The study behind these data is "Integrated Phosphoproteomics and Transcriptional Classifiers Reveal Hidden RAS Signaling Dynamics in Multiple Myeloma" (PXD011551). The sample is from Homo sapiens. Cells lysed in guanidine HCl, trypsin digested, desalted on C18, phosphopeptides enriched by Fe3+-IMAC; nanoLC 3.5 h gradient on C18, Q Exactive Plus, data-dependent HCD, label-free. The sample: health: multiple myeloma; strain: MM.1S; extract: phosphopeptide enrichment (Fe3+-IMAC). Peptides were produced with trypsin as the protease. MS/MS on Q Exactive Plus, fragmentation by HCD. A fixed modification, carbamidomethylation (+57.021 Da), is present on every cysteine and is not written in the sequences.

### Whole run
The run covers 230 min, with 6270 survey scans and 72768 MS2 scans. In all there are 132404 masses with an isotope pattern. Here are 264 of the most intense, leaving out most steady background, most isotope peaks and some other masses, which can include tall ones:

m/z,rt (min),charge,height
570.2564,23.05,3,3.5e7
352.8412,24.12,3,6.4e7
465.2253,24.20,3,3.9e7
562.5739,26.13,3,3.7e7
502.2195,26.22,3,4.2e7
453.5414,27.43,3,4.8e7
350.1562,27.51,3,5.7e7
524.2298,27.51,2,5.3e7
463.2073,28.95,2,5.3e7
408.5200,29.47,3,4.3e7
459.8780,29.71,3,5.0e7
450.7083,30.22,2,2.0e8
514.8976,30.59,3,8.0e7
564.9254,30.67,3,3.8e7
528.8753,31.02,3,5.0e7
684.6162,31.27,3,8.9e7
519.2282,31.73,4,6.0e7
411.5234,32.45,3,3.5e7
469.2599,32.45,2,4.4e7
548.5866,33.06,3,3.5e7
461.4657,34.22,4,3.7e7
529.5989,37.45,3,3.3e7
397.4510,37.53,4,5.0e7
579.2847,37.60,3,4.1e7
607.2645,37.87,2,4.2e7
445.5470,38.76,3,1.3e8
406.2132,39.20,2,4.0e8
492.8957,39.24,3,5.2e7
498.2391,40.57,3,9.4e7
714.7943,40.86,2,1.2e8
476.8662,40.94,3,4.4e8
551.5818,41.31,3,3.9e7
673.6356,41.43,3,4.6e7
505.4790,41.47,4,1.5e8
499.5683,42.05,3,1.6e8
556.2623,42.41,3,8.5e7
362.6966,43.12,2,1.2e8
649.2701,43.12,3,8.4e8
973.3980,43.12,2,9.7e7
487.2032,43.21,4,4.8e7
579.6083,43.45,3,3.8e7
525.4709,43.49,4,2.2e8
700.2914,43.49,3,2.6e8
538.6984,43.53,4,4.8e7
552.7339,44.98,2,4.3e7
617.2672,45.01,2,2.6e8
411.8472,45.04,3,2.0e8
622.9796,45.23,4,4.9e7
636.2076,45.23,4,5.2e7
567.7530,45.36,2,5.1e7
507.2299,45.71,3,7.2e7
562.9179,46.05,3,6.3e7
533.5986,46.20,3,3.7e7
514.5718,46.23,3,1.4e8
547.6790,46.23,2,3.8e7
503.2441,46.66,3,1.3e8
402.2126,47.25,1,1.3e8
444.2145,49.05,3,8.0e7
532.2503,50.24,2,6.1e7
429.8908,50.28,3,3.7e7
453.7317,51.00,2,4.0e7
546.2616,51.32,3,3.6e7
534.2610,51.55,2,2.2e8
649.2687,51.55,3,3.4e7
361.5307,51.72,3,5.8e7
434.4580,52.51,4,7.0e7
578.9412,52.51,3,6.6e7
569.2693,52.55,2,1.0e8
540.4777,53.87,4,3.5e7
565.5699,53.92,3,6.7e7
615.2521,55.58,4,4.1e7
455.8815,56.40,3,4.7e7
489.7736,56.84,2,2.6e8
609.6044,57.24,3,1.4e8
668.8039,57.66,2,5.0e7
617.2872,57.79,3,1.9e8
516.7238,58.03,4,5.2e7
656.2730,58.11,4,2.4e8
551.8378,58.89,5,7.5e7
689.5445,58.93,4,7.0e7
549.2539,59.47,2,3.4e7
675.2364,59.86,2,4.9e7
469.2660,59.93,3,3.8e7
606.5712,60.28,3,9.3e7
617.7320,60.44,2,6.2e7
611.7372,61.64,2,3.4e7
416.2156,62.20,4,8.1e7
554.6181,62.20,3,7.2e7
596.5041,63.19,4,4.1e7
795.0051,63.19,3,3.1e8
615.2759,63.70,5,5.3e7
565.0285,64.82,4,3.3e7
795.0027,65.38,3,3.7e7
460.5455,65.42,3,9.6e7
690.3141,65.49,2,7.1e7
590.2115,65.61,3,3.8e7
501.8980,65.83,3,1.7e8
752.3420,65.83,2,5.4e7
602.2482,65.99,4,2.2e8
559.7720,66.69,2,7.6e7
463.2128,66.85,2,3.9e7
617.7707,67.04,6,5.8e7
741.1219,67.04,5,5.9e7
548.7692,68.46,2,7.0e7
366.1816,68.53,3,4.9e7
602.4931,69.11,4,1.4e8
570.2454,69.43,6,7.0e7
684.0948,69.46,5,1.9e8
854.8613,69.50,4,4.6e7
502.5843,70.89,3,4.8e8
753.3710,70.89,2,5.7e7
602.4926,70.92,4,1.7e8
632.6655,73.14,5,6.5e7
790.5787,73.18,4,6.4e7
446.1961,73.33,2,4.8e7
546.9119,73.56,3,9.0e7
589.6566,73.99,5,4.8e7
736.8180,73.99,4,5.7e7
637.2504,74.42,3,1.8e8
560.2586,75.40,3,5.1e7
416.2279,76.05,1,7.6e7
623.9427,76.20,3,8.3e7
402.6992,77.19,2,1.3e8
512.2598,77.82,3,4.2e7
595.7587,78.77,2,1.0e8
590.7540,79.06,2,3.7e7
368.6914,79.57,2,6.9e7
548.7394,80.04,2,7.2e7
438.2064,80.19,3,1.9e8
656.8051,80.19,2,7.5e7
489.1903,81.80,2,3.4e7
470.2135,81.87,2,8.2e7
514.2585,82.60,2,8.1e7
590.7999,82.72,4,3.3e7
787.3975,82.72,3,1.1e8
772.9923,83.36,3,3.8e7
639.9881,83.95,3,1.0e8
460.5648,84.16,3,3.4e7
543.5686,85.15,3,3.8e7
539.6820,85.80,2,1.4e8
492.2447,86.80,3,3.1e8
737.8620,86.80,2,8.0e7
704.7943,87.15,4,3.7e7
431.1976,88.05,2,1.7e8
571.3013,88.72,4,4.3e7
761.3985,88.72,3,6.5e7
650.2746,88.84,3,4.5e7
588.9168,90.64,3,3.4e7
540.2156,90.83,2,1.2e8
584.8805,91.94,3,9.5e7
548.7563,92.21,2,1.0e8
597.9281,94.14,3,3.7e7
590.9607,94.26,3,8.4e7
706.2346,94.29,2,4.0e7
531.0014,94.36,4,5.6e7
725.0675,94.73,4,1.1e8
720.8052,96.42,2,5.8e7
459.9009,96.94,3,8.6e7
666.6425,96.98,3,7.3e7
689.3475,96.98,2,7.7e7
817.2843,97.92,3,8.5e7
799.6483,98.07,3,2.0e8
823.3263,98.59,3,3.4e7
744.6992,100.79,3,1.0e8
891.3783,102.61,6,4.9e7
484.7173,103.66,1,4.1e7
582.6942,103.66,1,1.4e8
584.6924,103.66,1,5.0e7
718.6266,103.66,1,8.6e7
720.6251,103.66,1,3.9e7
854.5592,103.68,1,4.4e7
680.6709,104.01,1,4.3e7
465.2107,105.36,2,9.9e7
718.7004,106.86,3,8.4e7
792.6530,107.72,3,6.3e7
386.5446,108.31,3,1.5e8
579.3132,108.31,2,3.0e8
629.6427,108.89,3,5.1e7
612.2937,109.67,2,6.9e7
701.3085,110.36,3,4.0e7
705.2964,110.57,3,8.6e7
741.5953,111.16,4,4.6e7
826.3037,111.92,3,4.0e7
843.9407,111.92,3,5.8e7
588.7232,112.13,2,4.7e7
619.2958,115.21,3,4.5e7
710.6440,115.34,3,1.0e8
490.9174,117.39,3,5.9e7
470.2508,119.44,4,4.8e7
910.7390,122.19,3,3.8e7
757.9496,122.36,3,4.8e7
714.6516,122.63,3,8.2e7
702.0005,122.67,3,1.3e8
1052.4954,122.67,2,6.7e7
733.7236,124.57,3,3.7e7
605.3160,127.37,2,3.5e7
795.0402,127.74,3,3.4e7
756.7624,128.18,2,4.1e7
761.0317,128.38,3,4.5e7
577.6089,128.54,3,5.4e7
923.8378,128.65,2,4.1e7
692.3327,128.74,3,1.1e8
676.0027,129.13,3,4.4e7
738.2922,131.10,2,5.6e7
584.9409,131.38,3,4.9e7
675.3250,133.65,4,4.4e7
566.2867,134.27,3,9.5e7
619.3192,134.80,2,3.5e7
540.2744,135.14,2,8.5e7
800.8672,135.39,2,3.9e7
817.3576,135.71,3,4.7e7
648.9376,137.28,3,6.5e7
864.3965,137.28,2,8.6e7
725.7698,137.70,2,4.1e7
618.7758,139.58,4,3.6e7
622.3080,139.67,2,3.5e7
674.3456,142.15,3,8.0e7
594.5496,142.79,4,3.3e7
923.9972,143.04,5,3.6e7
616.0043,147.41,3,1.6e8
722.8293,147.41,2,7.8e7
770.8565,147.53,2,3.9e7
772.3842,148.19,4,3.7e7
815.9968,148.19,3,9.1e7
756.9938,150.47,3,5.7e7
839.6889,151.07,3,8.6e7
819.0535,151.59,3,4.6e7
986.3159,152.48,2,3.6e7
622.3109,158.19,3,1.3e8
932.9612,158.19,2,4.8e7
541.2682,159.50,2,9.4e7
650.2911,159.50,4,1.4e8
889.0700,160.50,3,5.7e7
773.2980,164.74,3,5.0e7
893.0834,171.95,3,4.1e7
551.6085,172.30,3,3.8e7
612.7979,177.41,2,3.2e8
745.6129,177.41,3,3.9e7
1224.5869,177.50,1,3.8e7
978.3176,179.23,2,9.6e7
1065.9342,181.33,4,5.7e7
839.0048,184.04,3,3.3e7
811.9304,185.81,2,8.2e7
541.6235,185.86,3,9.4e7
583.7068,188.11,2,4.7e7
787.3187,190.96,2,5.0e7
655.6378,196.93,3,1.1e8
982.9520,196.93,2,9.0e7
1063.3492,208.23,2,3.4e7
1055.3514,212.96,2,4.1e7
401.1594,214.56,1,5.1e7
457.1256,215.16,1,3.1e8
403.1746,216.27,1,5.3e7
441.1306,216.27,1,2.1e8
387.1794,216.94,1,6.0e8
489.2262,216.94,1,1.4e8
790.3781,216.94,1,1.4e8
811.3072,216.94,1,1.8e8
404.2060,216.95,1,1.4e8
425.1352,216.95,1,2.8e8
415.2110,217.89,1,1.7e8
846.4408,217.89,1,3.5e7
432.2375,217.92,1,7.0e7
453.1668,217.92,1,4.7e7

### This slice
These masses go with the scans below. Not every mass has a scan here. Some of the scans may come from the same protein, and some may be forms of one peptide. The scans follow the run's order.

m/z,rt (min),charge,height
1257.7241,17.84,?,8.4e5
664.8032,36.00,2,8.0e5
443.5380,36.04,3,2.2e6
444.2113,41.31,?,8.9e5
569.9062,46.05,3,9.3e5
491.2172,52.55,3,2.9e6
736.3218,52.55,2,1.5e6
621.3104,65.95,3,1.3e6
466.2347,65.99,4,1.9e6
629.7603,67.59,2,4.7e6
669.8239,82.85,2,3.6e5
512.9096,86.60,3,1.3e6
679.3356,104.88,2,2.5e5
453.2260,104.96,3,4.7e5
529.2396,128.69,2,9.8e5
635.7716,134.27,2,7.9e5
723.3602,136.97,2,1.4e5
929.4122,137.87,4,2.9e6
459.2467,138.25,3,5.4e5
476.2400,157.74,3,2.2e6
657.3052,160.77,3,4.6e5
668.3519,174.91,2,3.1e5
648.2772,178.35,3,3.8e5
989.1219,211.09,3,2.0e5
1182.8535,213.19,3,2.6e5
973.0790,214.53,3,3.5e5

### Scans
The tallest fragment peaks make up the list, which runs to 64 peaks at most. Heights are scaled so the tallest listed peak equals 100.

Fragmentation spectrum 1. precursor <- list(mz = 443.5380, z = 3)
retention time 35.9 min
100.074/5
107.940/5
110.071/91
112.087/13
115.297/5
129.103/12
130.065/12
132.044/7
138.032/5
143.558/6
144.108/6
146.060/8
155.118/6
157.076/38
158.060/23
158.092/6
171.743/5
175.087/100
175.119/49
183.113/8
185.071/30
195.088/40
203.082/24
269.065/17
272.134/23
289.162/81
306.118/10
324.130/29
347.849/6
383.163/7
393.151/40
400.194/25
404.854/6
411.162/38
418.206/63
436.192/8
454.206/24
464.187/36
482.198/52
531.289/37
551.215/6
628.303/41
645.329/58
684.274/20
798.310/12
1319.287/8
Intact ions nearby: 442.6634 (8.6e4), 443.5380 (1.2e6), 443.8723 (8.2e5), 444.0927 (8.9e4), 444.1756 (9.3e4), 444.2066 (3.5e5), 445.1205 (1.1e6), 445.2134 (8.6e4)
Peak labels: 289.16 is y2, 418.21 is y3, 175.12 is y1, 531.29 is y4, 400.19 is y3-H2O, 272.13 is y2-NH3, 112.09 is immonium R-NH3, 798.31 is b5, 158.09 is y1-NH3
Sequences that fit:
1. (+42.01)-MMRRT(+79.97)LENR (confidence 99%)

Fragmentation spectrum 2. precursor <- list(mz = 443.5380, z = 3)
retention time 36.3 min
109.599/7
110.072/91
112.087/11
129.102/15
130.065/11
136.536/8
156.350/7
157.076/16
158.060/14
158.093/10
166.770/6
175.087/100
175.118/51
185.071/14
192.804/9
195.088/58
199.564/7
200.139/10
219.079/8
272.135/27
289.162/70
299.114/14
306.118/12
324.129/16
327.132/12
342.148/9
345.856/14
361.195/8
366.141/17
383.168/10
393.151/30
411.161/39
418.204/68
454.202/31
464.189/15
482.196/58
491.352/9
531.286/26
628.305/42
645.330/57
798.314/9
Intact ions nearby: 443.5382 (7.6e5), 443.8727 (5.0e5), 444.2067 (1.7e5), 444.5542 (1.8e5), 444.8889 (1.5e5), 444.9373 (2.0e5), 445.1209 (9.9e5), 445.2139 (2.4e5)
Same precursor as scan 1 and at about the same time. Shared peaks include scan 1's b5, y1, y2, y3 and y4.
Peak labels: 289.16 is y2, 418.20 is y3, 175.12 is y1, 272.14 is y2-NH3, 531.29 is y4, 112.09 is immonium R-NH3, 158.09 is y1-NH3, 798.31 is b5
Sequences that fit:
1. (+42.01)-MMRRT(+79.97)LENR (confidence 99%)

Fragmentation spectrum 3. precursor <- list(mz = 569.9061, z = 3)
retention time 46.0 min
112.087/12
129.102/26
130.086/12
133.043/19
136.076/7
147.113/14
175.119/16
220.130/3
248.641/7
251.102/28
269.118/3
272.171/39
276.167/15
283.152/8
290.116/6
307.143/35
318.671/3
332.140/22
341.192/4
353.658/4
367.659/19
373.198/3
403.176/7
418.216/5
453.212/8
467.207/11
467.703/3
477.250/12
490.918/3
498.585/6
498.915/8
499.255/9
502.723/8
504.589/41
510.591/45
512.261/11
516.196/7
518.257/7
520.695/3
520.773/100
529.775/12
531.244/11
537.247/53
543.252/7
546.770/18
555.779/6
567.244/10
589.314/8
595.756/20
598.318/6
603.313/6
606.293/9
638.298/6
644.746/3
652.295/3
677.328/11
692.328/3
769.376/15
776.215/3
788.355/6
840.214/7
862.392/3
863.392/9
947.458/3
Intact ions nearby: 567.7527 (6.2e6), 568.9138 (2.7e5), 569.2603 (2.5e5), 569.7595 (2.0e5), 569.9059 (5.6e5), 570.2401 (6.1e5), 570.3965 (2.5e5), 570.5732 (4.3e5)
Peak labels: 537.25 is precursor-H3PO4+++, 307.14 is y2, 129.10 is y1-H2O, 332.14 is b6-H3PO4++, 595.76 is b12-H3PO4++, 367.66 is b7-H3PO4++, 133.04 is immonium C(cam), 147.11 is y1, 130.09 is y1-NH3, 477.25 is y4, 112.09 is immonium R-NH3, 467.21 is b9-H3PO4++, 677.33 is y6, 567.24 is b11-H3PO4++, 606.29 is y5, 502.72 is b10-H3PO4++, 248.64 is b5-H3PO4++, 516.20 is b9++, 403.18 is b8-H3PO4++, 290.12 is y2-NH3, 788.36 is y7-NH3, 269.12 is b4++, 644.75 is b12++, 220.13 is b4-H3PO4++, 652.30 is b13-H3PO4++, 947.46 is y9
Sequences that fit:
1. RGRS(+79.97)GS(+79.97)AAQAEGLCK (confidence 99%)

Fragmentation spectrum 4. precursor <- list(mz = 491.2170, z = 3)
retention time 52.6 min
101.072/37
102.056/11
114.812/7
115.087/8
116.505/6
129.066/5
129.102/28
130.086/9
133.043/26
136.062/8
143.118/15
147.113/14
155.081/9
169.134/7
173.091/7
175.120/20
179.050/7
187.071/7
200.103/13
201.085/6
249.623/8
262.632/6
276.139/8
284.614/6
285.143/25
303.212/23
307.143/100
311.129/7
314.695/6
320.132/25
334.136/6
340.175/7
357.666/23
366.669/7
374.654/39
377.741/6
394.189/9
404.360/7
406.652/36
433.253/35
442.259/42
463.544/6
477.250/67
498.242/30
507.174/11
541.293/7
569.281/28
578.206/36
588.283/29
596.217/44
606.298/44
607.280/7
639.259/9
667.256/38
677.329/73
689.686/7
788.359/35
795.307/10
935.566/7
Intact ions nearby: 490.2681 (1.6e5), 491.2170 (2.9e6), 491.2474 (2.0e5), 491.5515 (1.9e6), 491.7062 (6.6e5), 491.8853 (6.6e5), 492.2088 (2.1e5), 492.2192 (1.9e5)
Against scan 3, this peptide measures about 236.07 Da lighter. The peaks in common include scan 3's y1, y2, y4, y5 and y6.
Peak labels: 307.14 is y2, 677.33 is y6, 477.25 is y4, 596.22 is b6, 606.30 is y5, 667.26 is b7, 101.07 is immonium Q, 578.21 is b6-H2O, 788.36 is y7-NH3, 498.24 is b6-H3PO4, 588.28 is y5-H2O, 569.28 is b7-H3PO4, 129.10 is y1-H2O, 133.04 is immonium C(cam), 285.14 is b7-H3PO4++, 147.11 is y1, 200.10 is int(AQ), 102.06 is immonium E, 507.17 is b5-H2O, 795.31 is b8, 394.19 is y7-H2O++, 639.26 is a7, 130.09 is y1-NH3, 249.62 is b6-H3PO4++, 340.18 is b4-H3PO4, 173.09 is int(AE-CO), 187.07 is int(EG), 334.14 is b7++, 201.09 is int(AE)
Sequences that fit:
1. GRS(+79.97)GSAAQAEGLCK (confidence 95%)

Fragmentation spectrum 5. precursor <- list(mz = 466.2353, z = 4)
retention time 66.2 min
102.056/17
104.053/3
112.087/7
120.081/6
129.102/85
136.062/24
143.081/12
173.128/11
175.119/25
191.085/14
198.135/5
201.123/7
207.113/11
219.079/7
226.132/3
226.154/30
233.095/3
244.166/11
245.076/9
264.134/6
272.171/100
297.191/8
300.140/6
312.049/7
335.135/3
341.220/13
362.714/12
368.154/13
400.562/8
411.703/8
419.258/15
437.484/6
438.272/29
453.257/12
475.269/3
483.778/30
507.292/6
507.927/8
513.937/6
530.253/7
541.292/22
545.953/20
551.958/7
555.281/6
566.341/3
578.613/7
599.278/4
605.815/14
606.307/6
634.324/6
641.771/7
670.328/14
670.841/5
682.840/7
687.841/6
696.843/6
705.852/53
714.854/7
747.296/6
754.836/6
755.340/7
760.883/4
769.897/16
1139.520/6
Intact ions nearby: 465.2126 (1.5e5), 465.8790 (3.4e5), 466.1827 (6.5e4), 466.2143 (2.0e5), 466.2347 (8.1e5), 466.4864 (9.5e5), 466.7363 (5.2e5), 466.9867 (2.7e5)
Peak labels: 272.17 is y2, 705.85 is y12-H3PO4++, 226.15 is b2, 483.78 is y8-H3PO4++, 175.12 is y1, 541.29 is y9-H3PO4++, 102.06 is immonium E, 769.90 is y13-H3PO4++, 419.26 is y7-H3PO4++, 605.82 is y10-H3PO4++, 670.33 is y11-H3PO4++, 341.22 is int(ILN), 362.71 is y6-H3PO4++, 245.08 is int(ED), 411.70 is y6++, 297.19 is int(PKA), 755.34 is y12++ 13C, 578.61 is y14+++, 112.09 is immonium R-NH3, 555.28 is int(PKAEE), 754.84 is y12++, 634.32 is b11++
Sequences that fit:
1. KPKAEEDEILNRS(+79.97)PR (confidence 99%)

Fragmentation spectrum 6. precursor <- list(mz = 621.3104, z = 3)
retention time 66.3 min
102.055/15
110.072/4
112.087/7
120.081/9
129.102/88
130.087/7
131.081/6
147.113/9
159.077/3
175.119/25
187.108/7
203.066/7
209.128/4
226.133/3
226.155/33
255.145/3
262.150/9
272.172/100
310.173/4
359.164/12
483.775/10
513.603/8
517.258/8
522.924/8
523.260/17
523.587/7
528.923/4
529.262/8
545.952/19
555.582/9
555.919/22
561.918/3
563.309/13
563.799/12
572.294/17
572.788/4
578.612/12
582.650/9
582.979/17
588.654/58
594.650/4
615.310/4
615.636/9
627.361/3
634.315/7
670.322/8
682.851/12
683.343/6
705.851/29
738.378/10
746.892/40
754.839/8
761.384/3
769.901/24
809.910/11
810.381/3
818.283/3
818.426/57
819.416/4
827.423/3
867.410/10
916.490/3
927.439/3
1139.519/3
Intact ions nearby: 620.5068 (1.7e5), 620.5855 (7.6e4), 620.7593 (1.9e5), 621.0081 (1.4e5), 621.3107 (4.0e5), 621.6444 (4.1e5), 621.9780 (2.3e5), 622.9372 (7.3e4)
The same neutral mass as scan 5, at another charge and at about the same time. Shared peaks include that scan's b2, y1, y2, y12++ and y14+++.
Peak labels: 272.17 is y2, 588.65 is precursor-H3PO4+++, 818.43 is y14-H3PO4++, 746.89 is b13-H3PO4++, 226.16 is b2, 705.85 is y12-H3PO4++, 175.12 is y1, 769.90 is y13-H3PO4++, 102.06 is immonium E, 578.61 is y14+++, 867.41 is y14++, 483.78 is y8-H3PO4++, 615.64 is precursor-NH3+++, 754.84 is y12++, 112.09 is immonium R-NH3, 615.31 is precursor-H2O+++, 209.13 is b2-NH3, 810.38 is y13-NH3++, 255.15 is y2-NH3, 927.44 is b8
Sequences that fit:
1. KPKAEEDEILNRS(+79.97)PR (confidence 99%)

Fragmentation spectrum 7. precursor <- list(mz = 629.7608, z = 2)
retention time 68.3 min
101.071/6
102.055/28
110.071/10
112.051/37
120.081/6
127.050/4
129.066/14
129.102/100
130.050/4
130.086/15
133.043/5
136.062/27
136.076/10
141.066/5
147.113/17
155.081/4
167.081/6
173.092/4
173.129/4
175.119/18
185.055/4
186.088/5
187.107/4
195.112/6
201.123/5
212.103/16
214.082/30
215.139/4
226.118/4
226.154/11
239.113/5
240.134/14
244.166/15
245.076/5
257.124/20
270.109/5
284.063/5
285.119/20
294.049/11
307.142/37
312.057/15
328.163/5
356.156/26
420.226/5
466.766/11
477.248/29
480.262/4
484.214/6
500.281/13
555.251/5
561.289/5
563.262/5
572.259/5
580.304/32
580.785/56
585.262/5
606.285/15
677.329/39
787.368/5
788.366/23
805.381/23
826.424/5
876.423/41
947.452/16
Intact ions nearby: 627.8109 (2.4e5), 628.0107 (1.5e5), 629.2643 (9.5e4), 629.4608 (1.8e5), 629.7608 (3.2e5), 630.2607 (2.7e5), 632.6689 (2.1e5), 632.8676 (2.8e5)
Compared with scan 4, this peptide measures about 213.12 Da lighter. Recurring here: that scan's y1, y2, y4, y5 and y6.
Peak labels: 129.10 is y1-H2O, 876.42 is y8, 677.33 is y6, 307.14 is y2, 214.08 is b3-H3PO4, 477.25 is y4, 102.06 is immonium E, 356.16 is b5-H3PO4, 805.38 is y7, 788.37 is y7-NH3, 285.12 is b4-H3PO4, 147.11 is y1, 947.45 is y9, 606.29 is y5, 312.06 is b3, 130.09 is y1-NH3, 294.05 is b3-H2O, 484.21 is b6-H3PO4, 101.07 is immonium Q, 420.23 is y3, 787.37 is y7-H2O, 133.04 is immonium C(cam), 284.06 is a3, 555.25 is b7-H3PO4, 127.05 is b2-H3PO4
Sequences that fit:
1. S(+79.97)GSAAQAEGLCK (confidence 55%)
2. SGS(+79.97)AAQAEGLCK (confidence 40%)
Localization is not certain.

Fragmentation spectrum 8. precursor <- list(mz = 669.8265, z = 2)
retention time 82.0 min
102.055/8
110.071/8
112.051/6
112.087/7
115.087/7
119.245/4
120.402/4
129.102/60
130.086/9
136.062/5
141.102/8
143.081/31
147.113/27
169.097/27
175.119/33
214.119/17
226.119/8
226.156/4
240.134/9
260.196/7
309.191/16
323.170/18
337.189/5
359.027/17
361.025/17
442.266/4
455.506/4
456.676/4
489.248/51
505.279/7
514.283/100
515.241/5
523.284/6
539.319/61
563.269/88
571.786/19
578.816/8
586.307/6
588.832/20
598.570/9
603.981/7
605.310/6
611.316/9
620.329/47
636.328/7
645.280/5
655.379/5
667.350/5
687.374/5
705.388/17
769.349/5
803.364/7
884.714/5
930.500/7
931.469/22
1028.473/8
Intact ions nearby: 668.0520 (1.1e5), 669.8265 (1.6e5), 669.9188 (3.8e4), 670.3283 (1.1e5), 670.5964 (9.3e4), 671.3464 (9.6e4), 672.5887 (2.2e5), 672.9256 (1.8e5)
Peak labels: 514.28 is y10-H3PO4++, 563.27 is y10++, 539.32 is y5, 129.10 is y1-H2O, 143.08 is b2, 169.10 is int(AP), 147.11 is y1, 323.17 is int(PPQ), 214.12 is b3, 705.39 is y7-H3PO4, 240.13 is int(AAP), 130.09 is y1-NH3, 141.10 is int(AP-CO), 226.12 is int(PQ), 1028.47 is y9, 930.50 is y9-H3PO4, 803.36 is y7, 115.09 is a2, 337.19 is int(AAPP), 442.27 is y4
Sequences that fit:
1. AAAPPQPS(+79.97)PPPTK (confidence 99%)

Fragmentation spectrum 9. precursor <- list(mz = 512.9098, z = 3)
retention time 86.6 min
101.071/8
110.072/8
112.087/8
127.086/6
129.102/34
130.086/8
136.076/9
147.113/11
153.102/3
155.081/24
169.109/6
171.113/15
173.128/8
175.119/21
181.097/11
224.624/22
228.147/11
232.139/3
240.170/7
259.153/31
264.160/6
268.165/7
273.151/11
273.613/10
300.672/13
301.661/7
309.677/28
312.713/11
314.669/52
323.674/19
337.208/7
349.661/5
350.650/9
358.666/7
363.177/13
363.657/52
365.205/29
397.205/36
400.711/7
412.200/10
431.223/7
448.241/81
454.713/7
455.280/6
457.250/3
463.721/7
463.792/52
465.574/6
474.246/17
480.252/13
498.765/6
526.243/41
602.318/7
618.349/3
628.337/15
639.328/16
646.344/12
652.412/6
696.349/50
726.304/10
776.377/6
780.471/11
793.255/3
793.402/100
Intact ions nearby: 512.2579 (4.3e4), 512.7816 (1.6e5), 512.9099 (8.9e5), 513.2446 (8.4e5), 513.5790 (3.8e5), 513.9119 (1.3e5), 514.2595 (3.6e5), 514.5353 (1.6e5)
Peak labels: 314.67 is b6++, 175.12 is y1, 628.34 is b6, 112.09 is immonium R-NH3, 101.07 is immonium Q, 602.32 is y5, 301.66 is y5++, 457.25 is y4-NH3
Sequences that fit:
1. KESSVPM(+15.99)CQGELR (confidence 35%)

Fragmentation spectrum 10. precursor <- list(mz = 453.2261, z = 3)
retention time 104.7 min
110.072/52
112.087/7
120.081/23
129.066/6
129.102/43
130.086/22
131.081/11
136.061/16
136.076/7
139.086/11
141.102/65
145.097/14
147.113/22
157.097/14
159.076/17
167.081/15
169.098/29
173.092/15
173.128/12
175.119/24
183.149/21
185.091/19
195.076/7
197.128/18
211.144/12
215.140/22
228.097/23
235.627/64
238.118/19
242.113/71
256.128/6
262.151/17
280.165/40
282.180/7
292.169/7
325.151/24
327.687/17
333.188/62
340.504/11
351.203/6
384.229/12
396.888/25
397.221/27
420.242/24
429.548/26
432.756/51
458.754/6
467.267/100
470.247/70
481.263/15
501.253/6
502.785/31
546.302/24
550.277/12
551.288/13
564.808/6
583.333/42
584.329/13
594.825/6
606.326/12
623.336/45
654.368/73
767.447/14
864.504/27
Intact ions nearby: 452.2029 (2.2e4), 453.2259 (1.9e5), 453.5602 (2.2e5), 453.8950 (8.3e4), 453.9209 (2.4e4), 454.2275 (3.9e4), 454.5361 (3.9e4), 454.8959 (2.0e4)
Peak labels: 467.27 is y9-H3PO4++, 654.37 is y6, 470.25 is y4, 141.10 is a2, 235.63 is y4++, 333.19 is y3, 110.07 is immonium H, 432.76 is y8++, 583.33 is y5, 502.79 is y10-H3PO4++, 169.10 is b2, 864.50 is y8, 429.55 is y12+++, 546.30 is y11-H3PO4++, 175.12 is y1, 183.15 is int(PL-CO), 238.12 is b3-H2O, 185.09 is int(PS), 262.15 is y2, 159.08 is int(SA), 327.69 is y6++, 167.08 is int(PS-H2O), 157.10 is int(PS-CO), 767.45 is y7, 606.33 is b7-H3PO4, 384.23 is y7++, 211.14 is int(PL), 131.08 is int(SA-CO), 282.18 is int(PLA), 292.17 is y5++, 112.09 is immonium R-NH3, 594.83 is y12-H3PO4++, 256.13 is b3
Sequences that fit:
1. APSAS(+79.97)PLALHASR (confidence 99%)

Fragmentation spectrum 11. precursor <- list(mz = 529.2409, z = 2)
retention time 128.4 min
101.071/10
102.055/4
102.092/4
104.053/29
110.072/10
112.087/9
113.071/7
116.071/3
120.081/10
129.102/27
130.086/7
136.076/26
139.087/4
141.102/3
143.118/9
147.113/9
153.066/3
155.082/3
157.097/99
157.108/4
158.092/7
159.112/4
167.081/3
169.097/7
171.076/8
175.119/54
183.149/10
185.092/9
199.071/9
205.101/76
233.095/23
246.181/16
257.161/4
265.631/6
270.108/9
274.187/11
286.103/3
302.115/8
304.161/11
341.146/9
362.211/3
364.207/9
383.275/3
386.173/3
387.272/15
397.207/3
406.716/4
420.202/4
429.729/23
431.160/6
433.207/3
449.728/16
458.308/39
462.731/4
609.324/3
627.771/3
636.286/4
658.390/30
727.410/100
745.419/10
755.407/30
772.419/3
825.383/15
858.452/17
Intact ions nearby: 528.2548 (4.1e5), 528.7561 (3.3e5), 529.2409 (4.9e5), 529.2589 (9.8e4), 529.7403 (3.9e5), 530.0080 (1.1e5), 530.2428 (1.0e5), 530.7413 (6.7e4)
Peak labels: 727.41 is y7-H3PO4, 205.10 is a2, 175.12 is y1, 458.31 is y4, 658.39 is y6, 104.05 is immonium M, 233.10 is b2, 429.73 is y8-H3PO4++, 858.45 is y8-H3PO4, 387.27 is y3, 825.38 is y7, 274.19 is y2, 112.09 is immonium R-NH3, 364.21 is y7-H3PO4++, 302.12 is b3-H3PO4, 158.09 is y1-NH3, 431.16 is b4-H3PO4, 157.11 is y1-H2O, 257.16 is y2-NH3, 102.06 is immonium E
Sequences that fit:
1. TMS(+79.97)EAALVR (confidence 99%)

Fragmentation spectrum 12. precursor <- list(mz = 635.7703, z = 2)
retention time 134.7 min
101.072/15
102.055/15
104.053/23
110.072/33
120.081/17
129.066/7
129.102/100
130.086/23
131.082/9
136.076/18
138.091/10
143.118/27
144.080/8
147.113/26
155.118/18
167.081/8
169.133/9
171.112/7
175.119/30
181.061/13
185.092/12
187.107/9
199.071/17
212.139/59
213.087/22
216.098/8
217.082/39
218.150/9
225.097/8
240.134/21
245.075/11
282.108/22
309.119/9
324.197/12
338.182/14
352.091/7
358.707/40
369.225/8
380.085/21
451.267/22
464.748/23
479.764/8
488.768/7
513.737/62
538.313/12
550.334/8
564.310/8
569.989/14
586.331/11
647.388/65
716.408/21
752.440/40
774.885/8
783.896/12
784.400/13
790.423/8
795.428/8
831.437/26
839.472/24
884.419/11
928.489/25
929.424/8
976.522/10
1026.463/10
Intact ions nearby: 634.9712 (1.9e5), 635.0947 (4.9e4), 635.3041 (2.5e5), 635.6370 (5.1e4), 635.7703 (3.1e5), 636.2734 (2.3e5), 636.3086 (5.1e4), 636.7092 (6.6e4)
Peak labels: 647.39 is y5, 513.74 is y8++, 358.71 is y6-H3PO4++, 217.08 is a2, 175.12 is y1, 831.44 is y7-H3PO4, 928.49 is y8-H3PO4, 464.75 is y8-H3PO4++, 451.27 is y3, 716.41 is y6-H3PO4, 380.09 is int(PDS(+79.97)), 136.08 is immonium Y, 102.06 is immonium E, 338.18 is y2, 324.20 is y5++, 245.08 is b2, 1026.46 is y8, 550.33 is y4
Sequences that fit:
1. DEPDS(+79.97)PVLYR (confidence 99%)

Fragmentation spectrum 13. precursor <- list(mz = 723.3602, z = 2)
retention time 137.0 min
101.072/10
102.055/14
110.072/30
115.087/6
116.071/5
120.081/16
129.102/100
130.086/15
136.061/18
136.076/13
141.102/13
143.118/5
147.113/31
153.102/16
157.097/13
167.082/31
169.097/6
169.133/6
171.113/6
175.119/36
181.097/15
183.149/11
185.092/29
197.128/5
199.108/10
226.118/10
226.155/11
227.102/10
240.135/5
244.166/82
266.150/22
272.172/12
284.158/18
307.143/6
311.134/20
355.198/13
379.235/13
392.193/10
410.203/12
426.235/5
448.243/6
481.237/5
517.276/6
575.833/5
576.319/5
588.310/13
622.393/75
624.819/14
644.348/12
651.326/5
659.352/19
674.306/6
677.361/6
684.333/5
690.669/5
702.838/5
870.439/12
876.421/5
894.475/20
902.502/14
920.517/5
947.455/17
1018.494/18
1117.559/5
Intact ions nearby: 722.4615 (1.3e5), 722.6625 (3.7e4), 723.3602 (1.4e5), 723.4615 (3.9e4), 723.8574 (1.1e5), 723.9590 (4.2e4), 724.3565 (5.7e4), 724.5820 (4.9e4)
Peak labels: 129.10 is y1-H2O, 244.17 is y2, 622.39 is y6, 147.11 is y1, 266.15 is int(PPA), 311.13 is b4-H2O, 1018.49 is y10, 284.16 is int(PSV), 947.46 is y9, 130.09 is y1-NH3, 355.20 is int(PSVA), 379.24 is int(PPAI), 410.20 is b5-H2O, 226.16 is y2-H2O, 876.42 is y8, 426.24 is int(PSVAA), 651.33 is y13++, 920.52 is y10-H3PO4, 481.24 is b6-H2O, 1117.56 is y11
Sequences that fit:
1. GSPSVAASS(+79.97)PPAIPK (confidence 65%)
2. GSPSVAAS(+79.97)SPPAIPK (confidence 20%)
Localization is not certain.

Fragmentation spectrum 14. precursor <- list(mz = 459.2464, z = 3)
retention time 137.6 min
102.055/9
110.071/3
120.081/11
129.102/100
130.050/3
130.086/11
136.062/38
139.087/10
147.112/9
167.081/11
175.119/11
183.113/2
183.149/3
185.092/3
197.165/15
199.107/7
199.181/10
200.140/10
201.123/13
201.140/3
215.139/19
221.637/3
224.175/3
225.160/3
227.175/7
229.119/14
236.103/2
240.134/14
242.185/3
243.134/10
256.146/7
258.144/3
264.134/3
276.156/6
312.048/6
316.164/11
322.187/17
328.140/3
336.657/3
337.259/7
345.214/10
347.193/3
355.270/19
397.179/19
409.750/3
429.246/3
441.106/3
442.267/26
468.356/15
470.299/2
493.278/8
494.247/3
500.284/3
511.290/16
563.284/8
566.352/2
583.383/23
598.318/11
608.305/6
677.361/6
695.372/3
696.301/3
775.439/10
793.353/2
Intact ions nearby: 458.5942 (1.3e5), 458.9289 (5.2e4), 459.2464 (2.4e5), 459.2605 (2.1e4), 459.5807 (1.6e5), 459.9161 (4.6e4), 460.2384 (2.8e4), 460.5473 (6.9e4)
Peak labels: 129.10 is y1-H2O, 442.27 is y4, 583.38 is b5, 397.18 is y7++, 355.27 is b3, 511.29 is y5-H3PO4, 468.36 is b4, 598.32 is y6-H3PO4, 130.09 is y1-NH3, 345.21 is y3, 147.11 is y1, 256.15 is y5-H3PO4++, 337.26 is b3-H2O, 225.16 is b2-NH3, 695.37 is y7-H3PO4, 696.30 is y6, 242.19 is b2, 224.18 is b2-H2O, 221.64 is y4++, 793.35 is y7, 566.35 is b5-NH3
Sequences that fit:
1. KLLLDPSS(+79.97)PPTK (confidence 98%)

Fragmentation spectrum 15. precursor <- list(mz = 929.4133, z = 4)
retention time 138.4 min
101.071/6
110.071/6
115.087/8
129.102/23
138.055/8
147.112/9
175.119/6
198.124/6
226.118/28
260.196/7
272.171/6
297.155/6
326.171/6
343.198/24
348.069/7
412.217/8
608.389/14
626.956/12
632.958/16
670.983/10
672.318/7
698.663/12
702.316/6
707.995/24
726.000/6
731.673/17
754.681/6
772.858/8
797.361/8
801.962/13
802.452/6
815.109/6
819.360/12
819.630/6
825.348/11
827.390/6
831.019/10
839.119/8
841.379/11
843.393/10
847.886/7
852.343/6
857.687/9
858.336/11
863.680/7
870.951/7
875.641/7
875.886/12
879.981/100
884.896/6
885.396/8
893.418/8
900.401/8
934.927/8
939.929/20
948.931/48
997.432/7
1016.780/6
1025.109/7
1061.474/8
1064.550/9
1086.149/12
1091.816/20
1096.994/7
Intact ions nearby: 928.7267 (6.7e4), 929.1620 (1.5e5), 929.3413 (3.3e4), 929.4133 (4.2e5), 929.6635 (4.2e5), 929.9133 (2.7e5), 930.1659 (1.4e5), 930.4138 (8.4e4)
Peak labels: 948.93 is b18++, 226.12 is int(GPA), 708.00 is b20+++, 343.20 is y3, 939.93 is b18-H2O++, 731.67 is b21+++, 632.96 is b18+++, 608.39 is b6, 875.89 is b17-H2O++, 841.38 is b16++, 1064.55 is b10, 412.22 is y4-H3PO4, 1061.47 is b20++, 772.86 is b15++, 885.40 is b17++ 13C, 997.43 is b28+++, 1096.99 is b21++, 110.07 is immonium H, 297.16 is int(PQA), 884.90 is b17++, 852.34 is y15-NH3++, 326.17 is y3-NH3, 101.07 is immonium Q
Sequences that fit:
1. RLLGPAPEDDGGHNDHSQPQASQDQDSHTLS(+79.97)PQV picked at isotope +1 (confidence 65%)
2. RLLGPAPEDDGGHNDHSQPQASQDQDS(+79.97)HTLSPQV picked at isotope +1 (confidence 10%)
3. RLLGPAPEDDGGHNDHSQPQAS(+79.97)QDQDSHTLSPQV picked at isotope +1 (confidence 10%)
Localization is not certain.

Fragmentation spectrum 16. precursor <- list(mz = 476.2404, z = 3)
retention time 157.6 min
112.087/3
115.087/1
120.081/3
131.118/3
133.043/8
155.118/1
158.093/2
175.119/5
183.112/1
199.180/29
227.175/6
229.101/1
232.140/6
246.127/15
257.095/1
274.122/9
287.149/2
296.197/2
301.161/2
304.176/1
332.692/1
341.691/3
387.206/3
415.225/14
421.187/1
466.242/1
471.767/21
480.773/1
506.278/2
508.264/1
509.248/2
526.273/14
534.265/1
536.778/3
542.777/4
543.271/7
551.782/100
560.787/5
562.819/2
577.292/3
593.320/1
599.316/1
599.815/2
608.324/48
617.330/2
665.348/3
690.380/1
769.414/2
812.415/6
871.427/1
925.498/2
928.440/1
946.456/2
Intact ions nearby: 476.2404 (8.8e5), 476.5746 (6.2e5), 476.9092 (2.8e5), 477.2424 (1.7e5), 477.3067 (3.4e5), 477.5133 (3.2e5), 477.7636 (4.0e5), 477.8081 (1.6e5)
Peak labels: 551.78 is y9-H3PO4++, 608.32 is y10-H3PO4++, 199.18 is a2, 471.77 is y8-H3PO4++, 246.13 is int(LC-CO), 526.27 is y5-H3PO4, 415.23 is y7-H3PO4++, 274.12 is int(LC), 133.04 is immonium C(cam), 227.18 is b2, 232.14 is y2, 175.12 is y1, 577.29 is int(CLFR), 120.08 is immonium F, 112.09 is immonium R-NH3, 387.21 is b3, 341.69 is y6-H3PO4++, 506.28 is b8-NH3++, 301.16 is y3-H3PO4, 158.09 is y1-NH3, 421.19 is int(CLF), 304.18 is int(FR)
Sequences that fit:
1. ILCLFRPQS(+79.97)GR (confidence 99%)

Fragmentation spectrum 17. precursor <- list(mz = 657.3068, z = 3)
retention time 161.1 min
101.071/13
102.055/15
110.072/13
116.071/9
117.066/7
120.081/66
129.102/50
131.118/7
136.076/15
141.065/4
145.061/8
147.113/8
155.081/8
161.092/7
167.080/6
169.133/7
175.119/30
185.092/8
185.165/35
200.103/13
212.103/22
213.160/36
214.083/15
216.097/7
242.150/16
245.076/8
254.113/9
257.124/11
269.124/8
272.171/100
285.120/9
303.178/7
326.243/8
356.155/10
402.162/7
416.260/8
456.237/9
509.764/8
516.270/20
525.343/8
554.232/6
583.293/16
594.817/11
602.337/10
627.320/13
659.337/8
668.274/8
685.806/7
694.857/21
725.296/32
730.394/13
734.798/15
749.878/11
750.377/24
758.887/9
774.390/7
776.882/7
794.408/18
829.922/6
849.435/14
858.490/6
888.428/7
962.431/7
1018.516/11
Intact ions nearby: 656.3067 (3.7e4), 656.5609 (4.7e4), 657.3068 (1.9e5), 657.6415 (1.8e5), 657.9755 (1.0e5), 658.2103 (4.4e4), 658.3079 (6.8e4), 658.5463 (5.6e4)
Peak labels: 175.12 is y1, 750.38 is y12-NH3++, 694.86 is y11++, 794.41 is y13++, 214.08 is b3-H3PO4, 102.06 is immonium E, 101.07 is immonium Q, 730.39 is y5, 594.82 is y9++, 749.88 is y12-H2O++, 1018.52 is y7, 602.34 is y4, 356.16 is b5-H3PO4, 285.12 is b4-H3PO4, 758.89 is y12++, 659.34 is y10++, 416.26 is y3, 145.06 is b2, 509.76 is y7++, 303.18 is y2, 117.07 is a2, 858.49 is y6, 829.92 is y14++
Sequences that fit:
1. SGS(+79.97)AAQAEGLCKQWLQR (confidence 80%)
2. S(+79.97)GSAAQAEGLCKQWLQR (confidence 20%)
Localization is not certain.

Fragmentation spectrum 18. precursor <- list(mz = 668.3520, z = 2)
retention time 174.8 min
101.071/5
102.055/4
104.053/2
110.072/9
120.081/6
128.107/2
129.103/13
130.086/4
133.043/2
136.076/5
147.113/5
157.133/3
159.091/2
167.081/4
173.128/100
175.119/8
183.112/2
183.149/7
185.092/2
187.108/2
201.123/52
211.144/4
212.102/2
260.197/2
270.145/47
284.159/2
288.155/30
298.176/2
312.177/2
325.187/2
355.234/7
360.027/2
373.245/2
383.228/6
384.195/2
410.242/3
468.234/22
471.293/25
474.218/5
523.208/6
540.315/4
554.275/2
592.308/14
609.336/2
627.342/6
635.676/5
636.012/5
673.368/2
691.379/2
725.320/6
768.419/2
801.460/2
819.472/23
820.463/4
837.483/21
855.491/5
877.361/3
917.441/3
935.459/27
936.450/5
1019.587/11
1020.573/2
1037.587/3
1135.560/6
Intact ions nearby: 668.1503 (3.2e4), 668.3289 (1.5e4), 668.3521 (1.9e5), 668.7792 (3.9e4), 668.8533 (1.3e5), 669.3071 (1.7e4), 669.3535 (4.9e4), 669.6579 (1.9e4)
Peak labels: 173.13 is a2, 201.12 is b2, 270.15 is b3-H2O, 288.16 is b3, 935.46 is y8, 471.29 is y4, 468.23 is y8++, 837.48 is y8-H3PO4, 129.10 is y1-H2O, 183.15 is int(LP-CO), 627.34 is y6-H3PO4, 725.32 is y6, 383.23 is b4-H2O, 147.11 is y1, 540.32 is y5-H3PO4, 211.14 is int(LP), 130.09 is y1-NH3, 917.44 is y8-H2O, 325.19 is int(PNI), 212.10 is int(PN), 260.20 is y2, 298.18 is int(SLP), 187.11 is int(VS), 183.11 is b2-H2O
Sequences that fit:
1. TVSLPLSS(+79.97)PNIK (confidence 95%)

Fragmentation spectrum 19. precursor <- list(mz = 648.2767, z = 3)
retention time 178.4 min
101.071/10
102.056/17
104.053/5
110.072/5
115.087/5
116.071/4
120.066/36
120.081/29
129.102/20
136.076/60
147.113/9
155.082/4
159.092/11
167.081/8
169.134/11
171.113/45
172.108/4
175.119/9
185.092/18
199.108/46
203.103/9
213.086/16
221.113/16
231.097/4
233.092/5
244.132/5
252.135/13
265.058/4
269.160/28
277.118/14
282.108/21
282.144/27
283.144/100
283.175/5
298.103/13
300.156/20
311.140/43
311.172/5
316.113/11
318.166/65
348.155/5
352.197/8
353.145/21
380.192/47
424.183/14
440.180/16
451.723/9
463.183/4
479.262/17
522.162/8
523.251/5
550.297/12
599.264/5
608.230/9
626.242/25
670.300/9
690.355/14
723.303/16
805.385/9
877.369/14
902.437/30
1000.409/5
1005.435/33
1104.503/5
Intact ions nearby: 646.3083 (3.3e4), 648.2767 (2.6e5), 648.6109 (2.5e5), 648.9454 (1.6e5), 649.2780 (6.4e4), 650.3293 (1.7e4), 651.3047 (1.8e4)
Peak labels: 283.14 is a2, 318.17 is y3, 136.08 is immonium Y, 380.19 is int(PPGQ), 199.11 is int(PT), 171.11 is int(VA), 311.14 is b2, 120.07 is y1, 1005.44 is b9, 120.08 is immonium F, 626.24 is b5, 300.16 is y3-H2O, 185.09 is int(DP-CO), 479.26 is int(PPGQV), 102.06 is y1-H2O, 213.09 is int(DP), 440.18 is b3, 221.11 is y2, 723.30 is b6, 277.12 is int(FE), 877.37 is b8, 298.10 is int(EAD-H2O), 252.14 is int(PPG), 550.30 is int(PPGQVA), 316.11 is int(EAD), 101.07 is immonium Q, 203.10 is y2-H2O, 670.30 is y7-H3PO4, 608.23 is b5-H2O, 348.16 is int(FEA), 1104.50 is b10, 599.26 is y6-H3PO4, 155.08 is int(PG), 265.06 is int(S(+79.97)P), 463.18 is int(FEAD)
Sequences that fit:
1. YFEADPPGQVAAS(+79.97)PDPTT (confidence 99%)

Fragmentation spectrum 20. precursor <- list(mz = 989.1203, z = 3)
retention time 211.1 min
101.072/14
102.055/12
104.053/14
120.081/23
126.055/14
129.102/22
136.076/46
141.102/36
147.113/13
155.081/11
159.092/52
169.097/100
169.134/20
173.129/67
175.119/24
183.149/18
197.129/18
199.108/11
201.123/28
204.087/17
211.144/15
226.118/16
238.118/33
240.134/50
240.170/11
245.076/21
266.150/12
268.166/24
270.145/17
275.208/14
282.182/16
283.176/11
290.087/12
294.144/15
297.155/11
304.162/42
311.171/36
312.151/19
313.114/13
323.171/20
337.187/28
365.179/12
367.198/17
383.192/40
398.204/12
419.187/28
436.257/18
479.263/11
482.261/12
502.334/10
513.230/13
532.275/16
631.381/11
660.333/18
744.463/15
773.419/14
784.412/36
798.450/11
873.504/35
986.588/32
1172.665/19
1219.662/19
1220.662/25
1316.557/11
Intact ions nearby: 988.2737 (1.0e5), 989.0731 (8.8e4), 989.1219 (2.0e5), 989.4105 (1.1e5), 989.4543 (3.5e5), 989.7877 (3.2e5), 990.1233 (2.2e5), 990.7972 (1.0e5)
Peak labels: 173.13 is a2, 159.09 is immonium W, 136.08 is immonium Y, 873.50 is y7, 986.59 is y8, 201.12 is b2, 129.10 is y1-H2O, 1172.67 is y9, 270.15 is b3-H3PO4, 744.46 is y6, 101.07 is immonium Q, 104.05 is immonium M, 275.21 is y2, 147.11 is y1, 513.23 is b5-H3PO4, 398.20 is b4-H3PO4, 102.06 is immonium E, 631.38 is y5, 502.33 is y4
Sequences that fit:
1. SIS(+79.97)QDSLDELSMEDYWIELENIKK (confidence 45%)
2. SISQDSLDELS(+79.97)MEDYWIELENIKK (confidence 25%)
3. S(+79.97)ISQDSLDELSMEDYWIELENIKK (confidence 10%)
4. SISQDSLDELSMEDY(+79.97)WIELENIKK (confidence 10%)
Localization is not certain.

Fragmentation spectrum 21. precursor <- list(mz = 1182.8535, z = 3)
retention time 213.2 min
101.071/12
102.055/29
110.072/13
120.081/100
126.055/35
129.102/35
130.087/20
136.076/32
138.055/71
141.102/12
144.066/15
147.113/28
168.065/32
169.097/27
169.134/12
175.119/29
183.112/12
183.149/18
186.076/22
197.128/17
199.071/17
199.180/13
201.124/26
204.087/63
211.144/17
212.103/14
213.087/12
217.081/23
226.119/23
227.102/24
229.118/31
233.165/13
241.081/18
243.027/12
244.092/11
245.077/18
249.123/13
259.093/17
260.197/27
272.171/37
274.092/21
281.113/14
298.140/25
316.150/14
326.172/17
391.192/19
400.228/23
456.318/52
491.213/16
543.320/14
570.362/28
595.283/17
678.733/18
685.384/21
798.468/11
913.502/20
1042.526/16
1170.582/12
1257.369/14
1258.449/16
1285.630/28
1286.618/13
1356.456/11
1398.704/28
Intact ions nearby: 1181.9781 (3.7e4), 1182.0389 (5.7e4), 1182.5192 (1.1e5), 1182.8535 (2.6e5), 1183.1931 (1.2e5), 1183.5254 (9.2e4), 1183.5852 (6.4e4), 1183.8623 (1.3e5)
Peak labels: 120.08 is immonium F, 456.32 is y4, 129.10 is y1-H2O, 102.06 is immonium E, 570.36 is y5, 1398.70 is y12, 147.11 is y1, 1285.63 is y11, 260.20 is y2, 298.14 is int(EVS-H2O), 685.38 is y6, 130.09 is y1-NH3, 913.50 is y8, 1042.53 is y9, 1257.37 is b14, 316.15 is int(EVS), 101.07 is immonium Q, 1170.58 is y10, 1356.46 is b15, 798.47 is y7
Sequences that fit:
1. TGGGGGAS(+79.97)GSDEDEVSEVESFILDQEDLDNPVLK picked at isotope +1 (confidence 45%)
2. TGGGGGASGS(+79.97)DEDEVSEVESFILDQEDLDNPVLK picked at isotope +1 (confidence 20%)
3. T(+79.97)GGGGGASGSDEDEVSEVESFILDQEDLDNPVLK picked at isotope +1 (confidence 20%)
Localization is not certain.

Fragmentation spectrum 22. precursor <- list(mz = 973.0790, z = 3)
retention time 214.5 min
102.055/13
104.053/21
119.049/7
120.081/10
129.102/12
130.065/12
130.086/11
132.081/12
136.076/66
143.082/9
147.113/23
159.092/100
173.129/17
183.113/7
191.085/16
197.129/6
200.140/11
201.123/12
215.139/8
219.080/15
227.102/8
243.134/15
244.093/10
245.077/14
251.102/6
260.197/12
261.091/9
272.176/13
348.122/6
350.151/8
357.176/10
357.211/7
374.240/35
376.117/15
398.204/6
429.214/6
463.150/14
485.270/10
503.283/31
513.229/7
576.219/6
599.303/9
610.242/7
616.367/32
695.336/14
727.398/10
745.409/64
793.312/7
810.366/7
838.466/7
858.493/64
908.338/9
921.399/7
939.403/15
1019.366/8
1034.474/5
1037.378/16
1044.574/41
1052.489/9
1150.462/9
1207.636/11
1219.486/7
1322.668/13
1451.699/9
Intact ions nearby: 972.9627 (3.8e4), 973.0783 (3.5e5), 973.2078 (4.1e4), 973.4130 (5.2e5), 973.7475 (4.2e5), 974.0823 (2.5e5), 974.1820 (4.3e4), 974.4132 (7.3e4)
Peak labels: 159.09 is immonium W, 136.08 is immonium Y, 745.41 is y6, 858.49 is y7, 1044.57 is y8, 374.24 is y3, 616.37 is y5, 503.28 is y4, 147.11 is y1, 104.05 is immonium M, 173.13 is a2, 191.09 is int(SM-CO), 1037.38 is b9-H3PO4, 219.08 is int(SM), 243.13 is int(EL), 376.12 is int(MED), 463.15 is int(SMED), 245.08 is int(DE), 102.06 is immonium E, 1322.67 is y10, 260.20 is y2, 201.12 is b2, 129.10 is y1-H2O, 130.09 is y1-NH3, 1207.64 is y9, 485.27 is y4-H2O, 357.18 is int(LEN), 727.40 is y6-H2O, 244.09 is int(QD), 1451.70 is y11, 908.34 is b8-H3PO4, 261.09 is int(ME), 1150.46 is b10-H3PO4, 350.15 is int(YW), 215.14 is int(EL-CO), 513.23 is b5-H3PO4, 357.21 is y3-NH3, 183.11 is b2-H2O, 793.31 is b7-H3PO4, 348.12 is int(SME), 429.21 is int(WIE), 398.20 is b4-H3PO4
Sequences that fit:
1. SIS(+79.97)QDS(+79.97)LDELSMEDYWIELENIK (confidence 80%)
2. S(+79.97)ISQDS(+79.97)LDELSMEDYWIELENIK (confidence 15%)
Localization is not certain.

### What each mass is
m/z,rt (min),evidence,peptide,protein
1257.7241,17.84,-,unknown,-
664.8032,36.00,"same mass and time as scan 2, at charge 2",(+42.01)-MMRRT(+79.97)LENR,CIBAR1
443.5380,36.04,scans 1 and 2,(+42.01)-MMRRT(+79.97)LENR,CIBAR1
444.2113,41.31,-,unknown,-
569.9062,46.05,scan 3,RGRS(+79.97)GS(+79.97)AAQAEGLCK,ALG3
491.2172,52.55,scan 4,GRS(+79.97)GSAAQAEGLCK,ALG3
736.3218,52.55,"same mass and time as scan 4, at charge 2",GRS(+79.97)GSAAQAEGLCK,ALG3
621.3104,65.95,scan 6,KPKAEEDEILNRS(+79.97)PR,CANX
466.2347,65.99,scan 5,KPKAEEDEILNRS(+79.97)PR,CANX
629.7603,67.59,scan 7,S(+79.97)GSAAQAEGLCK (site uncertain),ALG3
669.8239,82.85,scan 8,AAAPPQPS(+79.97)PPPTK,TAF6
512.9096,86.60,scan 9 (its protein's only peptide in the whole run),KESSVPM(+15.99)CQGELR (only a guess),"OGFOD1, if the peptide is right (rests on one peptide)"
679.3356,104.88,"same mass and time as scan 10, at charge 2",APSAS(+79.97)PLALHASR,MICALL1
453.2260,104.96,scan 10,APSAS(+79.97)PLALHASR,MICALL1
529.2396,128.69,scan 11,TMS(+79.97)EAALVR,RASSF6
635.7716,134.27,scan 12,DEPDS(+79.97)PVLYR,RASSF6
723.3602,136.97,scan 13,GSPSVAASS(+79.97)PPAIPK (site uncertain),ZNF592
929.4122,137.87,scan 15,RLLGPAPEDDGGHNDHSQPQASQDQDSHTLS(+79.97)PQV picked at isotope +1 (site uncertain),ZNF592
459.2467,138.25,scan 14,KLLLDPSS(+79.97)PPTK,LAMTOR1
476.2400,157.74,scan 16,ILCLFRPQS(+79.97)GR,DNPH1
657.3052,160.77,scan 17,SGS(+79.97)AAQAEGLCKQWLQR (site uncertain),ALG3
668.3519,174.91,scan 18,TVSLPLSS(+79.97)PNIK,ANKHD1
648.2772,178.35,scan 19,YFEADPPGQVAAS(+79.97)PDPTT,DNPH1
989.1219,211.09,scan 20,SIS(+79.97)QDSLDELSMEDYWIELENIKK (site uncertain),ARHGAP18
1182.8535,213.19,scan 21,TGGGGGAS(+79.97)GSDEDEVSEVESFILDQEDLDNPVLK picked at isotope +1 (site uncertain),ANKHD1
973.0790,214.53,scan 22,SIS(+79.97)QDS(+79.97)LDELSMEDYWIELENIK (site uncertain),ARHGAP18

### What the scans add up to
- Scans 3, 4, 7 and 17: 4 peptides of Dol-P-Man:Man(5)GlcNAc(2)-PP-Dol alpha-1,3-mannosyltransferase (ALG3, Q92685). These scans cover residues 8-27 of its 438 residues.
- Scans 11 and 12: 2 peptides of Ras association domain-containing protein 6 (RASSF6, Q6ZTQ3). These scans cover residues 175-193 of its 369 residues.
- Scans 13 and 15: 2 peptides of Zinc finger protein 592 (ZNF592, Q92610). These scans cover residues 360-374 and 1234-1267 of its 1267 residues.
- Scans 16 and 19: 2 peptides of 5-hydroxymethyl-dUMP N-hydrolase (DNPH1, O43598). These scans cover residues 115-125 and 157-174 of its 174 residues.
- Scans 18 and 21: 2 peptides of Ankyrin repeat and KH domain-containing protein 1 (ANKHD1, Q8IWZ3). These scans cover residues 86-119 and 1663-1674 of its 2542 residues.
- Scans 20 and 22: 2 peptides of Rho GTPase-activating protein 18 (ARHGAP18, Q8N392). These scans cover residues 64-87 of its 663 residues.